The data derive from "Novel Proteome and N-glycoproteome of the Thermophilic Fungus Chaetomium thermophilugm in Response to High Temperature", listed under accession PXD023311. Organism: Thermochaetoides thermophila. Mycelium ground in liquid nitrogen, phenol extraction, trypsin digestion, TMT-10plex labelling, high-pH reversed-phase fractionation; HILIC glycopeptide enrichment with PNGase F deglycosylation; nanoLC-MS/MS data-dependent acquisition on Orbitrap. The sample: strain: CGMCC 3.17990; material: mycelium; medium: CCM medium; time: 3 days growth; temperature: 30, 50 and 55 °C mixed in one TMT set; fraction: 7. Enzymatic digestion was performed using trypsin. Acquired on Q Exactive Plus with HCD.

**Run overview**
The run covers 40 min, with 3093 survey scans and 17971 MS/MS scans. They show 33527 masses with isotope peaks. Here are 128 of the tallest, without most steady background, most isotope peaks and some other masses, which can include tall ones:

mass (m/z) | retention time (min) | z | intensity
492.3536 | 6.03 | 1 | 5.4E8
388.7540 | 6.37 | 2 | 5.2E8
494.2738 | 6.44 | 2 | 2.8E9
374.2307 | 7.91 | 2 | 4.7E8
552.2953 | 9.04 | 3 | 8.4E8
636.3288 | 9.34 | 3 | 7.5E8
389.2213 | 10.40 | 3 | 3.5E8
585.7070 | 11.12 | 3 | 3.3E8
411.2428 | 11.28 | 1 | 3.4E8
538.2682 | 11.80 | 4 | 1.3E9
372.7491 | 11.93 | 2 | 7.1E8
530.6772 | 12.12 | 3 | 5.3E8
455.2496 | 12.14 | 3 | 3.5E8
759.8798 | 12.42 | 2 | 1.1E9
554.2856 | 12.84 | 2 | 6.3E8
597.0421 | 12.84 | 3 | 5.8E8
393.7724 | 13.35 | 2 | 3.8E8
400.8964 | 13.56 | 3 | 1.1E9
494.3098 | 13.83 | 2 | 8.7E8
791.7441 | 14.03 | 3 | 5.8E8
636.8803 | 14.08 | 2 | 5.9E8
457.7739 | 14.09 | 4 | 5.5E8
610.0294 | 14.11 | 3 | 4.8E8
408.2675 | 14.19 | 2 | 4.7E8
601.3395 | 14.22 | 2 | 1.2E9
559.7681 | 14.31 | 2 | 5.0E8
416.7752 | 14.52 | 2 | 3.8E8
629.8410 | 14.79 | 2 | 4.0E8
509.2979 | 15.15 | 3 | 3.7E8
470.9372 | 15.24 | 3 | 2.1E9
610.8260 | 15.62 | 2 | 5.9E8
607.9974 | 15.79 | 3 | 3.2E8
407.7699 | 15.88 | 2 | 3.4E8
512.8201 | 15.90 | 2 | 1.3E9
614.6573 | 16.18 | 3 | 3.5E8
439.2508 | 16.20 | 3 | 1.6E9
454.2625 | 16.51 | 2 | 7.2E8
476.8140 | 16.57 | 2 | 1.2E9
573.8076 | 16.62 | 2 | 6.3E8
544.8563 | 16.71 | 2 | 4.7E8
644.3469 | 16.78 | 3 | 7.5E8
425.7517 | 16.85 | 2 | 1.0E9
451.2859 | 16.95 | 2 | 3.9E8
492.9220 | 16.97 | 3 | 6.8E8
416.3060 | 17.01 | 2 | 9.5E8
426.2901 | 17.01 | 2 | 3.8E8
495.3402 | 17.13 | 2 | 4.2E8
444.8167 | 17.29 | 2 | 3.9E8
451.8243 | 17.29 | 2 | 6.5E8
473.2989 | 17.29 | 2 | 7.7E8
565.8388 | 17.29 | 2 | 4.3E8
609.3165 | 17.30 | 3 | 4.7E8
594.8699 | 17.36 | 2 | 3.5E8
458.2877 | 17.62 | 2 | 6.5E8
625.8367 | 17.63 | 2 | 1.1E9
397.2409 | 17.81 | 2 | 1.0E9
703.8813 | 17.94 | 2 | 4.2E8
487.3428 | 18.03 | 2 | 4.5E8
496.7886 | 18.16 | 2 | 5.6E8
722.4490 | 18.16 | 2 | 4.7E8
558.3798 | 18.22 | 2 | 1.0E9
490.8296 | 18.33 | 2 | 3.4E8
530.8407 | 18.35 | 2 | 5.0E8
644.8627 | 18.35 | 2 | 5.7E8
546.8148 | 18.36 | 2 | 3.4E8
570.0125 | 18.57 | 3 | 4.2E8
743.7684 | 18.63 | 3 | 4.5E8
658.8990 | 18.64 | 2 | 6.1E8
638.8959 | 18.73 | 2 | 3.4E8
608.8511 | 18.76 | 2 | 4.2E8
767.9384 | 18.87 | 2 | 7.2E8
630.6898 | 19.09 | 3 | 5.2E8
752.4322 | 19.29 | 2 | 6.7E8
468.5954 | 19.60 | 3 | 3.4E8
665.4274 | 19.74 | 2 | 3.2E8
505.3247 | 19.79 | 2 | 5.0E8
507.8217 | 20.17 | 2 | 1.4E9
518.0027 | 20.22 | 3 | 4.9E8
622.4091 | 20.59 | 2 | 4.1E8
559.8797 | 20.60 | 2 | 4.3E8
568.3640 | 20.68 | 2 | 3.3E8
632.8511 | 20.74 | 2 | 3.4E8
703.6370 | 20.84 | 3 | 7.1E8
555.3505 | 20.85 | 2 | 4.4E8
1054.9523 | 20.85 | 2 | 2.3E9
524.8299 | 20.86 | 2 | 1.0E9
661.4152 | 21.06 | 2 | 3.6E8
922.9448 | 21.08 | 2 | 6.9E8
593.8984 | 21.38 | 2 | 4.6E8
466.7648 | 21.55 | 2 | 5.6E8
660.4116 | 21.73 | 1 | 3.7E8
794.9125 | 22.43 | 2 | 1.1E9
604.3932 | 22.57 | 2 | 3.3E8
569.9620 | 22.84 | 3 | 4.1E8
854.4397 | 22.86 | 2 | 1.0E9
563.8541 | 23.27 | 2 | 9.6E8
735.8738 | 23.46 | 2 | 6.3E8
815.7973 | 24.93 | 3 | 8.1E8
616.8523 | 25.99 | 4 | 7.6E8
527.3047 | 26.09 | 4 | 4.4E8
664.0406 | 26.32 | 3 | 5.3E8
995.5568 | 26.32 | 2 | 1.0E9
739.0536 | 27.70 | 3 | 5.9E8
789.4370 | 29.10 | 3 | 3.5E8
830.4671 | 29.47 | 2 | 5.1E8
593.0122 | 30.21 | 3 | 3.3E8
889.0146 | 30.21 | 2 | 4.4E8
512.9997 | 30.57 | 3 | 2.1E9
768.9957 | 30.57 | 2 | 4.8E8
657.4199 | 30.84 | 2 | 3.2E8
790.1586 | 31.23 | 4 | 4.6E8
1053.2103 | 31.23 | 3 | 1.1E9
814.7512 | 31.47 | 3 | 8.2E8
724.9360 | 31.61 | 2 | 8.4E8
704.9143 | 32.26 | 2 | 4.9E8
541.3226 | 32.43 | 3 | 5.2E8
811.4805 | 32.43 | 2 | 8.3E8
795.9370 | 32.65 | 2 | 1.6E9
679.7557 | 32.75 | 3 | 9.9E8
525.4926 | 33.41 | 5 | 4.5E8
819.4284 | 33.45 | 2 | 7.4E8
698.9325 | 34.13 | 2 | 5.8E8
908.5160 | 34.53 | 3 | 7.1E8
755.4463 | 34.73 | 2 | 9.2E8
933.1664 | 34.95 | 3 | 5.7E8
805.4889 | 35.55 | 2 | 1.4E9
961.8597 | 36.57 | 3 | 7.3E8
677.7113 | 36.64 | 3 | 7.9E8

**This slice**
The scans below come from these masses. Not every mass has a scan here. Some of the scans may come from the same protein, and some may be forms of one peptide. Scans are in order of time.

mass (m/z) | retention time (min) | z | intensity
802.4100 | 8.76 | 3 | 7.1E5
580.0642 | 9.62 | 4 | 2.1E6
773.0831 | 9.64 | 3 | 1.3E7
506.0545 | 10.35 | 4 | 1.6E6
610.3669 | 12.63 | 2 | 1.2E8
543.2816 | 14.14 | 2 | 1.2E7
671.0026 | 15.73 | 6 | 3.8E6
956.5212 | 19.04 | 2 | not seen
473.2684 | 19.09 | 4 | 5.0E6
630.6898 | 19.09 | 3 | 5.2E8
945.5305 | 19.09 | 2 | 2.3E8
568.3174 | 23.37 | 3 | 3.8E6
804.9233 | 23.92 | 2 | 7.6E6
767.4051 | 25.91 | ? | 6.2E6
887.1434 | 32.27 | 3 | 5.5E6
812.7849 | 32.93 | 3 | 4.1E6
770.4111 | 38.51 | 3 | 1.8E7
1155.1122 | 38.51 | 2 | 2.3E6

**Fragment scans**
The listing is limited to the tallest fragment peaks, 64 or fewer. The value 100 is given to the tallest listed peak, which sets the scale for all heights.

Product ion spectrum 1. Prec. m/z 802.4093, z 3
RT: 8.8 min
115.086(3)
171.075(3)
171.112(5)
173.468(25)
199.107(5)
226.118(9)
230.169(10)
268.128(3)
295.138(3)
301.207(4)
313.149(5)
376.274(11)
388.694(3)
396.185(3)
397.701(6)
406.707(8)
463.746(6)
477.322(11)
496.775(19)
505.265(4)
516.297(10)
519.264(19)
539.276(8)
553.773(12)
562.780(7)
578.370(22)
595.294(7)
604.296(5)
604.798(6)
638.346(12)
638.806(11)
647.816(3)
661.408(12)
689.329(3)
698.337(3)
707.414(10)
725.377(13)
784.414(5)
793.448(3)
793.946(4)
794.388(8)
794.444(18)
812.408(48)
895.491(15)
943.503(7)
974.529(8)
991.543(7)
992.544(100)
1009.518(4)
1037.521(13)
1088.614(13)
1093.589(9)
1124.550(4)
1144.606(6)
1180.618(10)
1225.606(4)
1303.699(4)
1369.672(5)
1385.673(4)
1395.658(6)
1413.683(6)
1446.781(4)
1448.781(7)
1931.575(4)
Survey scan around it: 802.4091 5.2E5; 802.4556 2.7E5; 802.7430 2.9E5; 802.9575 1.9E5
Proposed peptide: (tmt)-H(cam)DVSSPQSTSTPTSETTK(tmt)
ID confidence: 0.65
Also possible: (tmt)-HD(cam)VSSPQSTSTPTSETTK(tmt) (confidence 0.10)
Identified fragments (best match): y1 376.274, y2 477.322, y3 578.370, y4 707.414, y5 794.444, y6 895.491, y7 992.544, y7^2 496.775, y8 1093.589, y9 1180.618, b2 539.276, b3 638.346, b4 725.377, b5 812.408, b5^2 406.707, b7 1037.521, b7^2 519.264, b8 1124.550, b8^2 562.780, b9 1225.606, b11 1413.683, y7-H2O 974.529, b5-H2O^2 397.701, b8-H2O^2 553.773, b9-H2O^2 604.296, b10-H2O^2 647.816, b11-H2O 1395.658, b11-H2O^2 698.337, a5 784.414, a7 1009.518, int(TP-CO) 171.112, int(TP) 199.107, int(PQ) 226.118, int(SPQ-H2O) 295.138, int(SPQ) 313.149, cleaved tag 230.169, b9-H2O^2 M+1 604.798

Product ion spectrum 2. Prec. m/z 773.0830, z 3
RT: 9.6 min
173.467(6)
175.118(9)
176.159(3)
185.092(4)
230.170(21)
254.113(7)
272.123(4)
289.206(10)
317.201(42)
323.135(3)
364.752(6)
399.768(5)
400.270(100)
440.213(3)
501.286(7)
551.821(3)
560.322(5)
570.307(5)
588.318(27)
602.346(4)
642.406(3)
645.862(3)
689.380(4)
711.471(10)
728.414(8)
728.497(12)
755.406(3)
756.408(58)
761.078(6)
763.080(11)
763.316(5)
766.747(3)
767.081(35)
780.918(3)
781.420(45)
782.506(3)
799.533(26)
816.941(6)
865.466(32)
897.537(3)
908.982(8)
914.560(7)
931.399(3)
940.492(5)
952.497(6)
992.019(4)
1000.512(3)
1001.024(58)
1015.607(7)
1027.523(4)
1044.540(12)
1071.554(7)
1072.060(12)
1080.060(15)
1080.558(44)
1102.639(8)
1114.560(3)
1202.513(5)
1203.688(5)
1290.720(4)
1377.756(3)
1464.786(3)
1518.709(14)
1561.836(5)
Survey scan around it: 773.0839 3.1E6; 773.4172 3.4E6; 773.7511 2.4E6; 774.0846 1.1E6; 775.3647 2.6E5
Proposed peptide: (tmt)-SPSSPAPSSSTSTDAPVK(tmt)R
ID confidence: 0.99
Identified fragments: y1 175.118, y4 728.497, y4^2 364.752, y5 799.533, y5^2 400.270, y6 914.560, y7 1015.607, y8 1102.639, y8^2 551.821, y9 1203.688, y9^2 602.346, y10 1290.720, y10^2 645.862, y11 1377.756, y11^2 689.380, y12 1464.786, y13 1561.836, y13^2 781.420, y14^2 816.941, y15^2 865.466, y16^2 908.982, y17^2 952.497, y18^2 1001.024, b1 317.201, b3 501.286, b4 588.318, b6 756.408, b8 940.492, b9 1027.523, b10 1114.560, b14 1518.709, b18^2 1072.060, y4-NH3 711.471, y5-NH3 782.506, y6-NH3 897.537, y18-H2O^2 992.019, b4-H2O 570.307, a1 289.206, a4 560.322, a6 728.414, parent-H2O^3 767.081, int(PS) 185.092, int(PSS-H2O) 254.113, int(PSS) 272.123, int(PSSPA) 440.213, cleaved tag 230.170

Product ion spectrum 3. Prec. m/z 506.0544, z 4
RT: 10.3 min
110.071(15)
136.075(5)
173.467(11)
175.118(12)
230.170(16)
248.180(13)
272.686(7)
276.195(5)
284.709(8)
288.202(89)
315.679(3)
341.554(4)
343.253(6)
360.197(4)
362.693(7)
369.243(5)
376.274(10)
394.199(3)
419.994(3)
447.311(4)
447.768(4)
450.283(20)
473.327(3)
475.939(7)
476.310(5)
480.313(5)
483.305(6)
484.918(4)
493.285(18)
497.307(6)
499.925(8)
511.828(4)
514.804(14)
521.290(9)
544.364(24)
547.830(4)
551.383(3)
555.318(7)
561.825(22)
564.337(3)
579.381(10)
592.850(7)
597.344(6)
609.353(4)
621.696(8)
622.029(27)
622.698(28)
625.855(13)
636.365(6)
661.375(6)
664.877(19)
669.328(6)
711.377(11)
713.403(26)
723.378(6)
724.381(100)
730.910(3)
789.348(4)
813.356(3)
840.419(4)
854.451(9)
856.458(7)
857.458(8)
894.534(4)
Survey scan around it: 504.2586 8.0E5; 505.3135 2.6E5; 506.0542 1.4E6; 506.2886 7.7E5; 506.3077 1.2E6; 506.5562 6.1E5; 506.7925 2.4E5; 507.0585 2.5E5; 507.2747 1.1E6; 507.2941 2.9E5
Proposed peptide: (tmt)-RPIPGSGVEAGARPAK(tmt)
ID confidence: 0.99
Identified fragments: y1 376.274, y2 447.311, y3 544.364, y3^2 272.686, y7^2 450.283, y8^2 514.804, y9^2 564.337, y10^2 592.850, y11^2 636.365, y12^2 664.877, y13^2 713.403, y13^3 475.939, b7 894.534, b7^2 447.768, b8^2 497.307, b9^2 561.825, b10^2 597.344, b11^2 625.855, b12^2 661.375, b13^3 493.285, b3-NH3 579.381, b13-NH3^2 730.910, cleaved tag 230.170

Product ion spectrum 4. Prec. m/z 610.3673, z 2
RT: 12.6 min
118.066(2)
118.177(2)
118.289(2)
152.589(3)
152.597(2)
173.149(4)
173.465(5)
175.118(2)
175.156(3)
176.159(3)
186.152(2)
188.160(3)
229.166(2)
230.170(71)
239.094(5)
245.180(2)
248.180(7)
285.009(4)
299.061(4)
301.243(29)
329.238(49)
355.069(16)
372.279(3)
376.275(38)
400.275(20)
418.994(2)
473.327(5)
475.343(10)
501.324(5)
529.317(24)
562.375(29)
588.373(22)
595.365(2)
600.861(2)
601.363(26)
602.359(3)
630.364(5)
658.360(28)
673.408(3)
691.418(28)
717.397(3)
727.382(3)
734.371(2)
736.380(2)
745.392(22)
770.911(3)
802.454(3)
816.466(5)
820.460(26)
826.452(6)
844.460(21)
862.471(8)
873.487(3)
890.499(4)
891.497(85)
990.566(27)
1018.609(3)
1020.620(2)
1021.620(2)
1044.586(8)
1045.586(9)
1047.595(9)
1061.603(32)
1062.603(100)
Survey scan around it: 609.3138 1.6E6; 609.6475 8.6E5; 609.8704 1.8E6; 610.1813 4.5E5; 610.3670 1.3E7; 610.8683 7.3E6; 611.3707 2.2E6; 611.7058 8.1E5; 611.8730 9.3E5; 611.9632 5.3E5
Proposed peptide: (tmt)-VAEESVK(tmt)
ID confidence: 0.99
Identified fragments: y1 376.275, y2 475.343, y3 562.375, y4 691.418, y5 820.460, y6 891.497, b1 329.238, b2 400.275, b3 529.317, b4 658.360, b5 745.392, b6 844.460, y4-H2O 673.408, y5-H2O 802.454, y6-H2O 873.487, b5-H2O 727.382, b6-H2O 826.452, a1 301.243, a2 372.279, a3 501.324, a4 630.364, a5 717.397, a6 816.466, parent-H2O^2 601.363, cleaved tag 230.170

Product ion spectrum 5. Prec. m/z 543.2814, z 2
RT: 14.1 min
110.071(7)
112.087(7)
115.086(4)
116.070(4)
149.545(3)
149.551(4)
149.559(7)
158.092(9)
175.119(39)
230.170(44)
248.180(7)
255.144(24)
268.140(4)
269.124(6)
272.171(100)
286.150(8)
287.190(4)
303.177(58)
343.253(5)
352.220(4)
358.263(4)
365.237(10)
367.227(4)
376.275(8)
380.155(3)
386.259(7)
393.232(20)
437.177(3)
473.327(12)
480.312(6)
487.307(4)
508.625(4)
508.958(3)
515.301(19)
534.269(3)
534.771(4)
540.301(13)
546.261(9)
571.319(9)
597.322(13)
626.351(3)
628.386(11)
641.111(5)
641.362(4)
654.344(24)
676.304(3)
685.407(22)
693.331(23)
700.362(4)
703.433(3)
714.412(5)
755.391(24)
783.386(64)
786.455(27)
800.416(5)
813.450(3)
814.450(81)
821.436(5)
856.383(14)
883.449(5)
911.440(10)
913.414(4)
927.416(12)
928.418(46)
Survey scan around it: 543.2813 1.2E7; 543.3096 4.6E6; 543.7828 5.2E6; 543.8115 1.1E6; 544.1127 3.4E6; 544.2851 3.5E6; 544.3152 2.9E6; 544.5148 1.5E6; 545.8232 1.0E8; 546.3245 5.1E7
Proposed peptide: (tmt)-YFGGEQR
ID confidence: 0.99
Identified fragments: y1 175.119, y2 303.177, y5 546.261, y6 693.331, b1 393.232, b2 540.301, b3 597.322, b4 654.344, b5 783.386, b6 911.440, y1-NH3 158.092, y2-NH3 286.150, y6-NH3 676.304, a1 365.237, a4 626.351, a5 755.391, a6 883.449, parent-NH3^2 534.771, R-NH3 immonium 112.087, cleaved tag 230.170

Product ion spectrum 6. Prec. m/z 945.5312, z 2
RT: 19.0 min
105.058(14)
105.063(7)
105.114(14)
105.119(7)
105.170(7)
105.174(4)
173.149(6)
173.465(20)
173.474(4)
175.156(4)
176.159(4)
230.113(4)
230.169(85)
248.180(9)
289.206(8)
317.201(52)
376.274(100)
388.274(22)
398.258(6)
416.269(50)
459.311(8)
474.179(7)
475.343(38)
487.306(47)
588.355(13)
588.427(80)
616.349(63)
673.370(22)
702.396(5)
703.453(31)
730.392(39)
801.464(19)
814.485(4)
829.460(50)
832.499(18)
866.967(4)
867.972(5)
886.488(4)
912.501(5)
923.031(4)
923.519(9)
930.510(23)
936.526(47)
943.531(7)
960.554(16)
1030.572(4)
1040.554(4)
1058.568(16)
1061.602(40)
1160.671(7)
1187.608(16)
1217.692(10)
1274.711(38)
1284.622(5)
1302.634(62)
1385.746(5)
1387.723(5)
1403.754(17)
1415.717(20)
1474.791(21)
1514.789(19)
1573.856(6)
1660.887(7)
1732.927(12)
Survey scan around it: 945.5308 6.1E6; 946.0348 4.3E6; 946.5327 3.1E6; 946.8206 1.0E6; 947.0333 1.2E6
Proposed peptide: (tmt)-SVAEGGVTQEDLVK(tmt)
ID confidence: 0.99
Identified fragments: y1 376.274, y2 475.343, y3 588.427, y4 703.453, y5 832.499, y6 960.554, y7 1061.602, y8 1160.671, y9 1217.692, y10 1274.711, y11 1403.754, y12 1474.791, y13 1573.856, b1 317.201, b2 416.269, b3 487.306, b4 616.349, b5 673.370, b6 730.392, b7 829.460, b8 930.510, b9 1058.568, b10 1187.608, b11 1302.634, b12 1415.717, b13 1514.789, y5-H2O 814.485, y6-NH3 943.531, y11-H2O 1385.746, b2-H2O 398.258, b8-H2O 912.501, b9-H2O 1040.554, b11-H2O 1284.622, a1 289.206, a2 388.274, a3 459.311, a4 588.355, a6 702.396, a7 801.464, a9 1030.572, a12 1387.723, parent-H2O^2 936.526, int(TQ) 230.113, int(TQED) 474.179, cleaved tag 230.169

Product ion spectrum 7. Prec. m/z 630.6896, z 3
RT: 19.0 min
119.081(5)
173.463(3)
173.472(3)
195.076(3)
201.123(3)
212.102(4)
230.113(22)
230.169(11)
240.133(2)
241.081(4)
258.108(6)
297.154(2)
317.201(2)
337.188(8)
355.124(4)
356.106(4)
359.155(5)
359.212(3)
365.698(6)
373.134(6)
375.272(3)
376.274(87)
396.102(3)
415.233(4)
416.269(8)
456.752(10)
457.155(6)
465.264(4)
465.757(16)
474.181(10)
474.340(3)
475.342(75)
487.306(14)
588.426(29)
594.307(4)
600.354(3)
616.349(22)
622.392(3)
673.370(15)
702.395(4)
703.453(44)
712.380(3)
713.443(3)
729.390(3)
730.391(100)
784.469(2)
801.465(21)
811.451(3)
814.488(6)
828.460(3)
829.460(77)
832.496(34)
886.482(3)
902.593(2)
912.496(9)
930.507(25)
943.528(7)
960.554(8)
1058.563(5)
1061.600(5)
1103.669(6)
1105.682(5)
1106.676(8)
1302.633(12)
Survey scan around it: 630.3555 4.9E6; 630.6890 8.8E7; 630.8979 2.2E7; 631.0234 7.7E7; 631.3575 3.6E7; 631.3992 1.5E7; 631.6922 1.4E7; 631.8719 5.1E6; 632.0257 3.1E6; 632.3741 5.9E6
Same neutral mass as scan 6, in a different charge state and at about the same time. Recurring here: that scan's b11, y1, y2, y3, y4, y5, y6 and y7.
Proposed peptide: (tmt)-SVAEGGVTQEDLVK(tmt)
ID confidence: 0.99
Identified fragments: y1 376.274, y2 475.342, y3 588.426, y4 703.453, y5 832.496, y6 960.554, y7 1061.600, b1 317.201, b2 416.269, b3 487.306, b4 616.349, b5 673.370, b6 730.391, b7 829.460, b8 930.507, b9 1058.563, b11 1302.633, y5-H2O 814.488, y6-NH3 943.528, y12-NH3^2 729.390, b6-H2O 712.380, b7-H2O 811.451, b8-H2O 912.496, a6 702.395, a7 801.465, int(VT) 201.123, int(TQ-H2O) 212.102, int(TQ) 230.113, int(QE) 258.108, int(QED-H2O) 355.124, int(TQE) 359.155, int(QED) 373.134, int(TQED) 474.181, cleaved tag 230.169

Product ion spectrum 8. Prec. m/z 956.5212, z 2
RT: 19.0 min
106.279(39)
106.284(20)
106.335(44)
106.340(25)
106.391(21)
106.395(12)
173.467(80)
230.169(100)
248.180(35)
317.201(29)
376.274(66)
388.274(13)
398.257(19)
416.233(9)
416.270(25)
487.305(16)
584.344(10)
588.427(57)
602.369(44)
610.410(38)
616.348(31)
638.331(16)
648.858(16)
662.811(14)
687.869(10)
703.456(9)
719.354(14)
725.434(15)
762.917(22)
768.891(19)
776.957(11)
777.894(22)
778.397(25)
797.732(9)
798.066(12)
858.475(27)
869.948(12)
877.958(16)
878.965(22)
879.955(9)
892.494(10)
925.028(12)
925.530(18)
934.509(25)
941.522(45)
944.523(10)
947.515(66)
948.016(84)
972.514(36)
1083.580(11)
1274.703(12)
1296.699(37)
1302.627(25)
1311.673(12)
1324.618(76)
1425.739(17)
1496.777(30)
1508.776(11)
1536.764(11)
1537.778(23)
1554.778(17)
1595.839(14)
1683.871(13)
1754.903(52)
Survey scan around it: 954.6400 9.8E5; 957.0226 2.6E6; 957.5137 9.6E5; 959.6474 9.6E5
Compared with scan 6, the neutral mass is about 21.98 Da heavier. Shared peaks include scan 6's b1, b2, b3, b4, y1 and y3. Moved by the same mass: scan 6's b11 to 1324.618, b13 to 1536.764, y4 to 725.434, y7 to 1083.580, y10 to 1296.699.
Proposed peptide: (tmt)-SVAEGGVTQEDLVK(tmt), carrying a sodium ion in place of a proton (+21.982 Da) at an undetermined site
ID confidence: 0.90
Identified fragments: y1 376.274, y3 588.427, y4 725.434, y7 1083.580, y10 1296.699, y11 1425.739, y12 1496.777, y13 1595.839, b1 317.201, b2 416.270, b3 487.305, b4 616.348, b11 1324.618, b13 1536.764, b2-H2O 398.257, a2 388.274, a13 1508.776, parent-H2O^2 947.515, parent-NH3^2 948.016, cleaved tag 230.169

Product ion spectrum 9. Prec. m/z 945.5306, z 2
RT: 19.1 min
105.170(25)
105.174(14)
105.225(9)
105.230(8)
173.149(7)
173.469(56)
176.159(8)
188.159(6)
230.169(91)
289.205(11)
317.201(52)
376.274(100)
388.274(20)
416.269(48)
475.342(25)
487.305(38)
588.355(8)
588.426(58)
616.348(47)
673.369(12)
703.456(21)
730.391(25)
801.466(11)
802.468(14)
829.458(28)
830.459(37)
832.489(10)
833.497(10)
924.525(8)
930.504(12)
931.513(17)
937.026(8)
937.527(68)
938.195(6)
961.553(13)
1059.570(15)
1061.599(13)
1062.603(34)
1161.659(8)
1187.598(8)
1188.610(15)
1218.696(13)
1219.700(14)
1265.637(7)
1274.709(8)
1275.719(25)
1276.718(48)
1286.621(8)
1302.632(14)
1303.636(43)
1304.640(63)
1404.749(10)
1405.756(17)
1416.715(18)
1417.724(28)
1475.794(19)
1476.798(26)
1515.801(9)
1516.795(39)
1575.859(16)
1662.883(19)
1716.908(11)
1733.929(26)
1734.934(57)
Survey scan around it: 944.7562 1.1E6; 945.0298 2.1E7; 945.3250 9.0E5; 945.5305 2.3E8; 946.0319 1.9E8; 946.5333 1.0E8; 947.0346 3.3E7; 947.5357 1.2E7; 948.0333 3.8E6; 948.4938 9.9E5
Same neutral mass as scan 7, at another charge and at about the same time. Shared peaks include that scan's b8, b11, y1, y2, y3, y4, y5 and y7.
Proposed peptide: (tmt)-SVAEGGVTQEDLVK(tmt)
ID confidence: 0.99
Identified fragments: y1 376.274, y2 475.342, y3 588.426, y4 703.456, y5 832.489, y7 1061.599, y10 1274.709, b1 317.201, b2 416.269, b3 487.305, b4 616.348, b5 673.369, b6 730.391, b7 829.458, b8 930.504, b10 1187.598, b11 1302.632, a1 289.205, a2 388.274, a4 588.355, a7 801.466, cleaved tag 230.169, y5 M+1 833.497

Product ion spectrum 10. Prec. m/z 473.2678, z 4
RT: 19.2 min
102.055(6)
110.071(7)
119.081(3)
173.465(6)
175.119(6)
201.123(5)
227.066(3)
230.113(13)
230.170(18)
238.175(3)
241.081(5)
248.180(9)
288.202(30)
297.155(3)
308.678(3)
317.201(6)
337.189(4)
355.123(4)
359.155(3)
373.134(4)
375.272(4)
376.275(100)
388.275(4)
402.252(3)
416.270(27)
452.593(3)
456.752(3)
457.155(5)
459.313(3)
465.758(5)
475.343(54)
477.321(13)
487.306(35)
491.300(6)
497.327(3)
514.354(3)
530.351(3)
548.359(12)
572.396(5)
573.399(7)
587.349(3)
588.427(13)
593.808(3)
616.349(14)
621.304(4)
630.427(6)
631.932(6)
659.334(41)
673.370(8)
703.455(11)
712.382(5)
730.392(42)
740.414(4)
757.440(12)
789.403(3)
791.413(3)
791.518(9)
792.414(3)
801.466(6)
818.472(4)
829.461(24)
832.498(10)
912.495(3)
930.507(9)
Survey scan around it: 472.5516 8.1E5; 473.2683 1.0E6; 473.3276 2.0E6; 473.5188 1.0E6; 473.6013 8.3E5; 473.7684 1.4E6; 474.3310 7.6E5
The same neutral mass as scan 9, in a different charge state and at about the same time. The peaks in common include scan 9's b6, b7, b8, y1, y2, y3, y4 and y5.
Proposed peptide: (tmt)-SVAEGGVTQEDLVK(tmt)
ID confidence: 0.99
Identified fragments: y1 376.275, y2 475.343, y2^2 238.175, y3 588.427, y4 703.455, y5 832.498, b1 317.201, b2 416.270, b3 487.306, b4 616.349, b5 673.370, b6 730.392, b7 829.461, b8 930.507, b6-H2O 712.382, b8-H2O 912.495, a2 388.275, a3 459.313, a7 801.466, int(VT) 201.123, int(TQ) 230.113, int(QED-H2O) 355.123, int(TQE) 359.155, int(QED) 373.134, E immonium 102.055, cleaved tag 230.170

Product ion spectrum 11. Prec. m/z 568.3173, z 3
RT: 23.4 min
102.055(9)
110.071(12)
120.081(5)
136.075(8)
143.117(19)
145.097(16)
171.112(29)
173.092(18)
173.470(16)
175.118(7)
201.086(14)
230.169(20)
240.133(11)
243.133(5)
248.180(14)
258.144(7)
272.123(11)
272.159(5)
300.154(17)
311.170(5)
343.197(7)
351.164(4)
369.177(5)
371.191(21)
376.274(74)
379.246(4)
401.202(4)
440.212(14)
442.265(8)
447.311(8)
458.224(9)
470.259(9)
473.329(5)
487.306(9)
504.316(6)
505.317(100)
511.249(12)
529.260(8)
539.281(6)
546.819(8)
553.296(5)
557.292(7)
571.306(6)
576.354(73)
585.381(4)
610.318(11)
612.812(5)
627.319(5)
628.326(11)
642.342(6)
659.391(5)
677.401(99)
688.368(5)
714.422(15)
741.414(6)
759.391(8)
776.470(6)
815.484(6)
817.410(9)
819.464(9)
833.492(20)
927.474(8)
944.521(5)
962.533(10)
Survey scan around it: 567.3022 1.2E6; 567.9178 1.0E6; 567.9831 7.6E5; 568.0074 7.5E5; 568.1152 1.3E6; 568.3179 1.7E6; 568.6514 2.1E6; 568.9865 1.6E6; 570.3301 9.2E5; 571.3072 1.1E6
Proposed peptide: VAEAVSALEGVTAEK(tmt)
ID confidence: 0.99
Identified fragments: y1 376.274, y2 505.317, y3 576.354, y4 677.401, y5 776.470, y6 833.492, y7 962.533, b2 171.112, b3 300.154, b4 371.191, b5 470.259, b6 557.292, b7 628.326, b8 741.414, b10 927.474, y2-H2O 487.306, y4-H2O 659.391, y6-H2O 815.484, y7-H2O 944.521, b6-H2O 539.281, b7-H2O 610.318, a2 143.117, a3 272.159, a4 343.197, a5 442.265, int(TA-CO) 145.097, int(TA) 173.092, int(AE) 201.086, int(AVS-H2O) 240.133, int(LE) 243.133, int(AVS) 258.144, int(AEA) 272.123, int(SALE) 401.202, E immonium 102.055, cleaved tag 230.169

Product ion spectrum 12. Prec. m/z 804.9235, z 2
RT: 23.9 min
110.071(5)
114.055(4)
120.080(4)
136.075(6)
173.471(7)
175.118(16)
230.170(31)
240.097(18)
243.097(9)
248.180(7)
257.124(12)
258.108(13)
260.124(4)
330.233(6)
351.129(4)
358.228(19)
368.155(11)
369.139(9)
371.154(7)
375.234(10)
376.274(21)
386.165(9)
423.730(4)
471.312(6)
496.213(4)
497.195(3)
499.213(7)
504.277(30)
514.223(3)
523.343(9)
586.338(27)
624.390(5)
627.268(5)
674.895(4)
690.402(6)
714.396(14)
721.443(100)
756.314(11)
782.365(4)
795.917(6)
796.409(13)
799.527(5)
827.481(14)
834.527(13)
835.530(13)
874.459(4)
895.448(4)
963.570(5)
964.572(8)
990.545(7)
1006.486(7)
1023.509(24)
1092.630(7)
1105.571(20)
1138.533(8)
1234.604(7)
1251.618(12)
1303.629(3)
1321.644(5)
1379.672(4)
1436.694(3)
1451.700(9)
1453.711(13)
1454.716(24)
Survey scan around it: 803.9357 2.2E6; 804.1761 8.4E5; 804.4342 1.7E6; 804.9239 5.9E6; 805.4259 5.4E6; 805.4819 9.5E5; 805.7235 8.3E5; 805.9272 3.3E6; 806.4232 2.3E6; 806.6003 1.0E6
Proposed peptide: (tmt)-QLDQLYDESIR
ID confidence: 0.99
Identified fragments: y1 175.118, y3 375.234, y4 504.277, y6 782.365, y7 895.448, y8 1023.509, y9 1138.533, y10 1251.618, b1 358.228, b2 471.312, b3 586.338, b4 714.396, b5 827.481, b6 990.545, b7 1105.571, b8 1234.604, b9 1321.644, y8-NH3 1006.486, b9-H2O 1303.629, a1 330.233, parent-H2O^2 795.917, parent-NH3^2 796.409, Y immonium 136.075, cleaved tag 230.170

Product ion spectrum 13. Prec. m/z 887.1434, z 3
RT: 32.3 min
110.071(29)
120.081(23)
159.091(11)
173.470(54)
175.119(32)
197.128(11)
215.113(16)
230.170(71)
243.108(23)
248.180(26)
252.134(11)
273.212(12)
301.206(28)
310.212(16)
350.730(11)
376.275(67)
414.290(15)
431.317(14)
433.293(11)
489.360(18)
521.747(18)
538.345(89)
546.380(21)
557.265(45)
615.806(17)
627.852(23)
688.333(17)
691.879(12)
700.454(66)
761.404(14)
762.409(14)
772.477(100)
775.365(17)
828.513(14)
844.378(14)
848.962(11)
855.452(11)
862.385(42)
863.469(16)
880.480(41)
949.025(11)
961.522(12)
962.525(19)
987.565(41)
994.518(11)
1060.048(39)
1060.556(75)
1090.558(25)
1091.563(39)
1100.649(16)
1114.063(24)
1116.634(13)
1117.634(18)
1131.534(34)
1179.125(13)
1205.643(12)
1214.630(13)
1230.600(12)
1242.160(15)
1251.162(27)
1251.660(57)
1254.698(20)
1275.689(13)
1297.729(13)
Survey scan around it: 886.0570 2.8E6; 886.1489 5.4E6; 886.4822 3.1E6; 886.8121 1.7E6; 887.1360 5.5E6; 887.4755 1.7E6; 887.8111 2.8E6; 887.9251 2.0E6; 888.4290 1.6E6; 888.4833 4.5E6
Proposed peptide: (tmt)-DDEVSSPTAVESLLTNPEGLK(tmt)
ID confidence: 0.90
Identified fragments: y1 376.275, y2 489.360, y3 546.380, y5 772.477, y7 987.565, y8 1100.649, b4 688.333, b5 775.365, b9 1131.534, b10 1230.600, cleaved tag 230.170

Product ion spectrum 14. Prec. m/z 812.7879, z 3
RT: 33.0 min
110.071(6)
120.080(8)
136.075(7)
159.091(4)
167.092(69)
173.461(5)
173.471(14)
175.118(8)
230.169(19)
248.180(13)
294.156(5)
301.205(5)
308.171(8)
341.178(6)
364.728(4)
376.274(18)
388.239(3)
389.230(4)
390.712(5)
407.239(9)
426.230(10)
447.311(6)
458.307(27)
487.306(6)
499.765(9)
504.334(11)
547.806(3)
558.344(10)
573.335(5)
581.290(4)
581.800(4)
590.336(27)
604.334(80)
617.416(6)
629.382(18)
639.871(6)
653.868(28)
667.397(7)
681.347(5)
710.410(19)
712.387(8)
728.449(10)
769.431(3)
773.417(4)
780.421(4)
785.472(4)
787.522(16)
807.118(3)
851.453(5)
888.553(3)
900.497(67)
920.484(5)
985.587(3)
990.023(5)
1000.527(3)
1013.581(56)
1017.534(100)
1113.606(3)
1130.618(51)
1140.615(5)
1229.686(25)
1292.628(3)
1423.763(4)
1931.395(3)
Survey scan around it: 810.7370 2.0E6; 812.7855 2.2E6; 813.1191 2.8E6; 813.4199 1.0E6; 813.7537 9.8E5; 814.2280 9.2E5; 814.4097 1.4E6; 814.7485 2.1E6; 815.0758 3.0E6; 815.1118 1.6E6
Proposed peptide: (tmt)-ASVAAVGDLH(cam)VLPFAEDLGLR
ID confidence: 0.90
Identified fragments: y1 175.118, y4 458.307, y5 573.335, y7 773.417, y8 920.484, y9 1017.534, y10 1130.618, y11 1229.686, y12 1423.763, y12^2 712.387, b1 301.205, b2 388.239, b3 487.306, b4 558.344, b5 629.382, b6 728.449, b7 785.472, b8 900.497, b9 1013.581, b10^2 604.334, b11^2 653.868, b12^2 710.410, b17^2 990.023, a9 985.587, int(H(cam)V) 294.156, int(LH(cam)) 308.171, int(LH(cam)V) 407.239, H immonium 110.071, F immonium 120.080, cleaved tag 230.169

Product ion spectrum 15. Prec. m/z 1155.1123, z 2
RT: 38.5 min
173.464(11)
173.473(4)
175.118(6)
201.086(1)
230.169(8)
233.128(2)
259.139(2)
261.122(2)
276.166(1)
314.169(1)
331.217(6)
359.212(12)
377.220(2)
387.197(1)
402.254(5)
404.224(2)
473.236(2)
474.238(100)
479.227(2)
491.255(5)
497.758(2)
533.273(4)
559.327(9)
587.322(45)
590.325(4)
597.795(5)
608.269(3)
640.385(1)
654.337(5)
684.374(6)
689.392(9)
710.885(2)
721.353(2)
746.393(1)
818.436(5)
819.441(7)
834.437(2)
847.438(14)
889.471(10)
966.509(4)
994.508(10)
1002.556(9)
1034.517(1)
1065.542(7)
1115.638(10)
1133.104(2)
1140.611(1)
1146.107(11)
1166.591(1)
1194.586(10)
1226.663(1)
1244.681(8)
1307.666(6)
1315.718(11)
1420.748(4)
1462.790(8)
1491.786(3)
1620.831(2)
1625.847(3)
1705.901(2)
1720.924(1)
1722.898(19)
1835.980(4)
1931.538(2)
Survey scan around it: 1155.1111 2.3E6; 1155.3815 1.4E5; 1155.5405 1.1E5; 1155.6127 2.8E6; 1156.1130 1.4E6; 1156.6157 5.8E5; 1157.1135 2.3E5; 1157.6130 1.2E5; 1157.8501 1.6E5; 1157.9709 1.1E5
Proposed peptide: (tmt)-EDLPYFAELLAEVVSQTR
ID confidence: 0.99
Identified fragments: y1 175.118, y2 276.166, y3 404.224, y4 491.255, y5 590.325, y6 689.392, y7 818.436, y8 889.471, y9 1002.556, y10 1115.638, y11 1244.681, y12 1315.718, y13 1462.790, y14 1625.847, y15 1722.898, y16 1835.980, b1 359.212, b2 474.238, b3 587.322, b4 684.374, b5 847.438, b6 994.508, b7 1065.542, b8 1194.586, b9 1307.666, b10 1420.748, b11 1491.786, b12 1620.831, y2-NH3 259.139, y3-NH3 387.197, y11-H2O 1226.663, a1 331.217, a3 559.327, a5 819.441, a6 966.509, a8 1166.591, parent-H2O^2 1146.107, int(AE) 201.086, int(PY-CO) 233.128, int(PY) 261.122, int(AEL) 314.169, int(PYFA) 479.227, int(PYFAE) 608.269, int(PYFAEL) 721.353, cleaved tag 230.169

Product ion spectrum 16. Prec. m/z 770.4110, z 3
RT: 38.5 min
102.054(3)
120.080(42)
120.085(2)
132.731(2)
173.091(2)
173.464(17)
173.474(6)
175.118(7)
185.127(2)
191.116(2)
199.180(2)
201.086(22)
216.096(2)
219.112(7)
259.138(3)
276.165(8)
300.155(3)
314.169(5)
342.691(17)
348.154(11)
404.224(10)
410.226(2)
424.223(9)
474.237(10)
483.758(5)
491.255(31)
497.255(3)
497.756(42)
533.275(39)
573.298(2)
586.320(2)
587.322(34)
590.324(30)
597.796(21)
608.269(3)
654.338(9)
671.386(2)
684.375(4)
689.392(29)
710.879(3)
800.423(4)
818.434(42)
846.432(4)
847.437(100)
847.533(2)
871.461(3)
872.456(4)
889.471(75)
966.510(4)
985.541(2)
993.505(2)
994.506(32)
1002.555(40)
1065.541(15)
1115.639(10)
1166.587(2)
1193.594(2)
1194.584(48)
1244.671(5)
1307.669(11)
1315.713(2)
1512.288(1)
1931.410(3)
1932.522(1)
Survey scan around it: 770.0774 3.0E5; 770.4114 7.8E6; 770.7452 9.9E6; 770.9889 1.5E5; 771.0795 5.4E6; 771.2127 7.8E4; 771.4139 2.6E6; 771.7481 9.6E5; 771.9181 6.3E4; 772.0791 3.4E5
The same neutral mass as scan 15, in a different charge state and at about the same time. Shared peaks include scan 15's y5, y6, y7, y8, y9, y10, y11 and y12.
Proposed peptide: (tmt)-EDLPYFAELLAEVVSQTR
ID confidence: 0.99
Identified fragments: y1 175.118, y2 276.165, y3 404.224, y4 491.255, y5 590.324, y6 689.392, y7 818.434, y8 889.471, y9 1002.555, y10 1115.639, y11 1244.671, y12 1315.713, b2 474.237, b3 587.322, b4 684.375, b5 847.437, b6 994.506, b7 1065.541, b8 1194.584, b9 1307.669, y2-NH3 259.138, y5-NH3 573.298, y6-H2O 671.386, y7-H2O 800.423, y8-H2O 871.461, a6 966.510, a8 1166.587, int(AE-CO) 173.091, int(LA) 185.127, int(FA-CO) 191.116, int(AE) 201.086, int(SQ) 216.096, int(FA) 219.112, int(AEV) 300.155, int(AEL) 314.169, int(FAE) 348.154, int(PYFAE) 608.269, E immonium 102.054, F immonium 120.080

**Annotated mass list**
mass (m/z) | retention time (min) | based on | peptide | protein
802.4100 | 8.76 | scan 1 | (tmt)-H(cam)DVSSPQSTSTPTSETTK(tmt) (uncertain) | Uncharacterized protein (G0S1E0), if the peptide is right
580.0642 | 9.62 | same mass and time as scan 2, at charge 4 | (tmt)-SPSSPAPSSSTSTDAPVK(tmt)R | Uncharacterized protein (G0S1E0)
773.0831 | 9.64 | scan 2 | (tmt)-SPSSPAPSSSTSTDAPVK(tmt)R | Uncharacterized protein (G0S1E0)
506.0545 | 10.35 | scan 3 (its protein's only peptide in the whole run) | (tmt)-RPIPGSGVEAGARPAK(tmt) | RRM domain-containing protein (G0S622) (rests on one peptide)
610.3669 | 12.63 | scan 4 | (tmt)-VAEESVK(tmt) | Cytochrome b-c1 complex subunit 2, mitochondrial (G0RYM7)
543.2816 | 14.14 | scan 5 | (tmt)-YFGGEQR | Cytochrome b-c1 complex subunit 2, mitochondrial (G0RYM7)
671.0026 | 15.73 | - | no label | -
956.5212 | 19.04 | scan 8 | (tmt)-SVAEGGVTQEDLVK(tmt) with a sodium ion in place of a proton (+21.982 Da) (unlocalised) | Cytochrome b-c1 complex subunit 2, mitochondrial (G0RYM7)
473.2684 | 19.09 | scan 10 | (tmt)-SVAEGGVTQEDLVK(tmt) | Cytochrome b-c1 complex subunit 2, mitochondrial (G0RYM7)
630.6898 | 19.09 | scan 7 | (tmt)-SVAEGGVTQEDLVK(tmt) | Cytochrome b-c1 complex subunit 2, mitochondrial (G0RYM7)
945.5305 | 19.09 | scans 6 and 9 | (tmt)-SVAEGGVTQEDLVK(tmt) | Cytochrome b-c1 complex subunit 2, mitochondrial (G0RYM7)
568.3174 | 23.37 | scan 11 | VAEAVSALEGVTAEK(tmt) | Cytochrome b-c1 complex subunit 2, mitochondrial (G0RYM7)
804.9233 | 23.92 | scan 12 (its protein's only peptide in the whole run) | (tmt)-QLDQLYDESIR | alpha-1,3-glucan synthase (G0S3E0) (rests on one peptide)
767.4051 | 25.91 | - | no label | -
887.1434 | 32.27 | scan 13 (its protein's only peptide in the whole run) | (tmt)-DDEVSSPTAVESLLTNPEGLK(tmt) | Uncharacterized protein (G0S1L5) (rests on one peptide)
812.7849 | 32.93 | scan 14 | (tmt)-ASVAAVGDLH(cam)VLPFAEDLGLR | Cytochrome b-c1 complex subunit 2, mitochondrial (G0RYM7)
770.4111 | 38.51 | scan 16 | (tmt)-EDLPYFAELLAEVVSQTR | Cytochrome b-c1 complex subunit 2, mitochondrial (G0RYM7)
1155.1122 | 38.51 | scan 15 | (tmt)-EDLPYFAELLAEVVSQTR | Cytochrome b-c1 complex subunit 2, mitochondrial (G0RYM7)

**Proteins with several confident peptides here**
- Scans 4, 5, 6, 7, 8, 9, 10, 11, 14, 15 and 16: 6 peptides of Cytochrome b-c1 complex subunit 2, mitochondrial (CTHT_0007240, G0RYM7, Chaetomium thermophilum). These scans cover residues 127-144, 256-262, 348-354, 358-371, 407-421 and 434-454 of its 553 residues.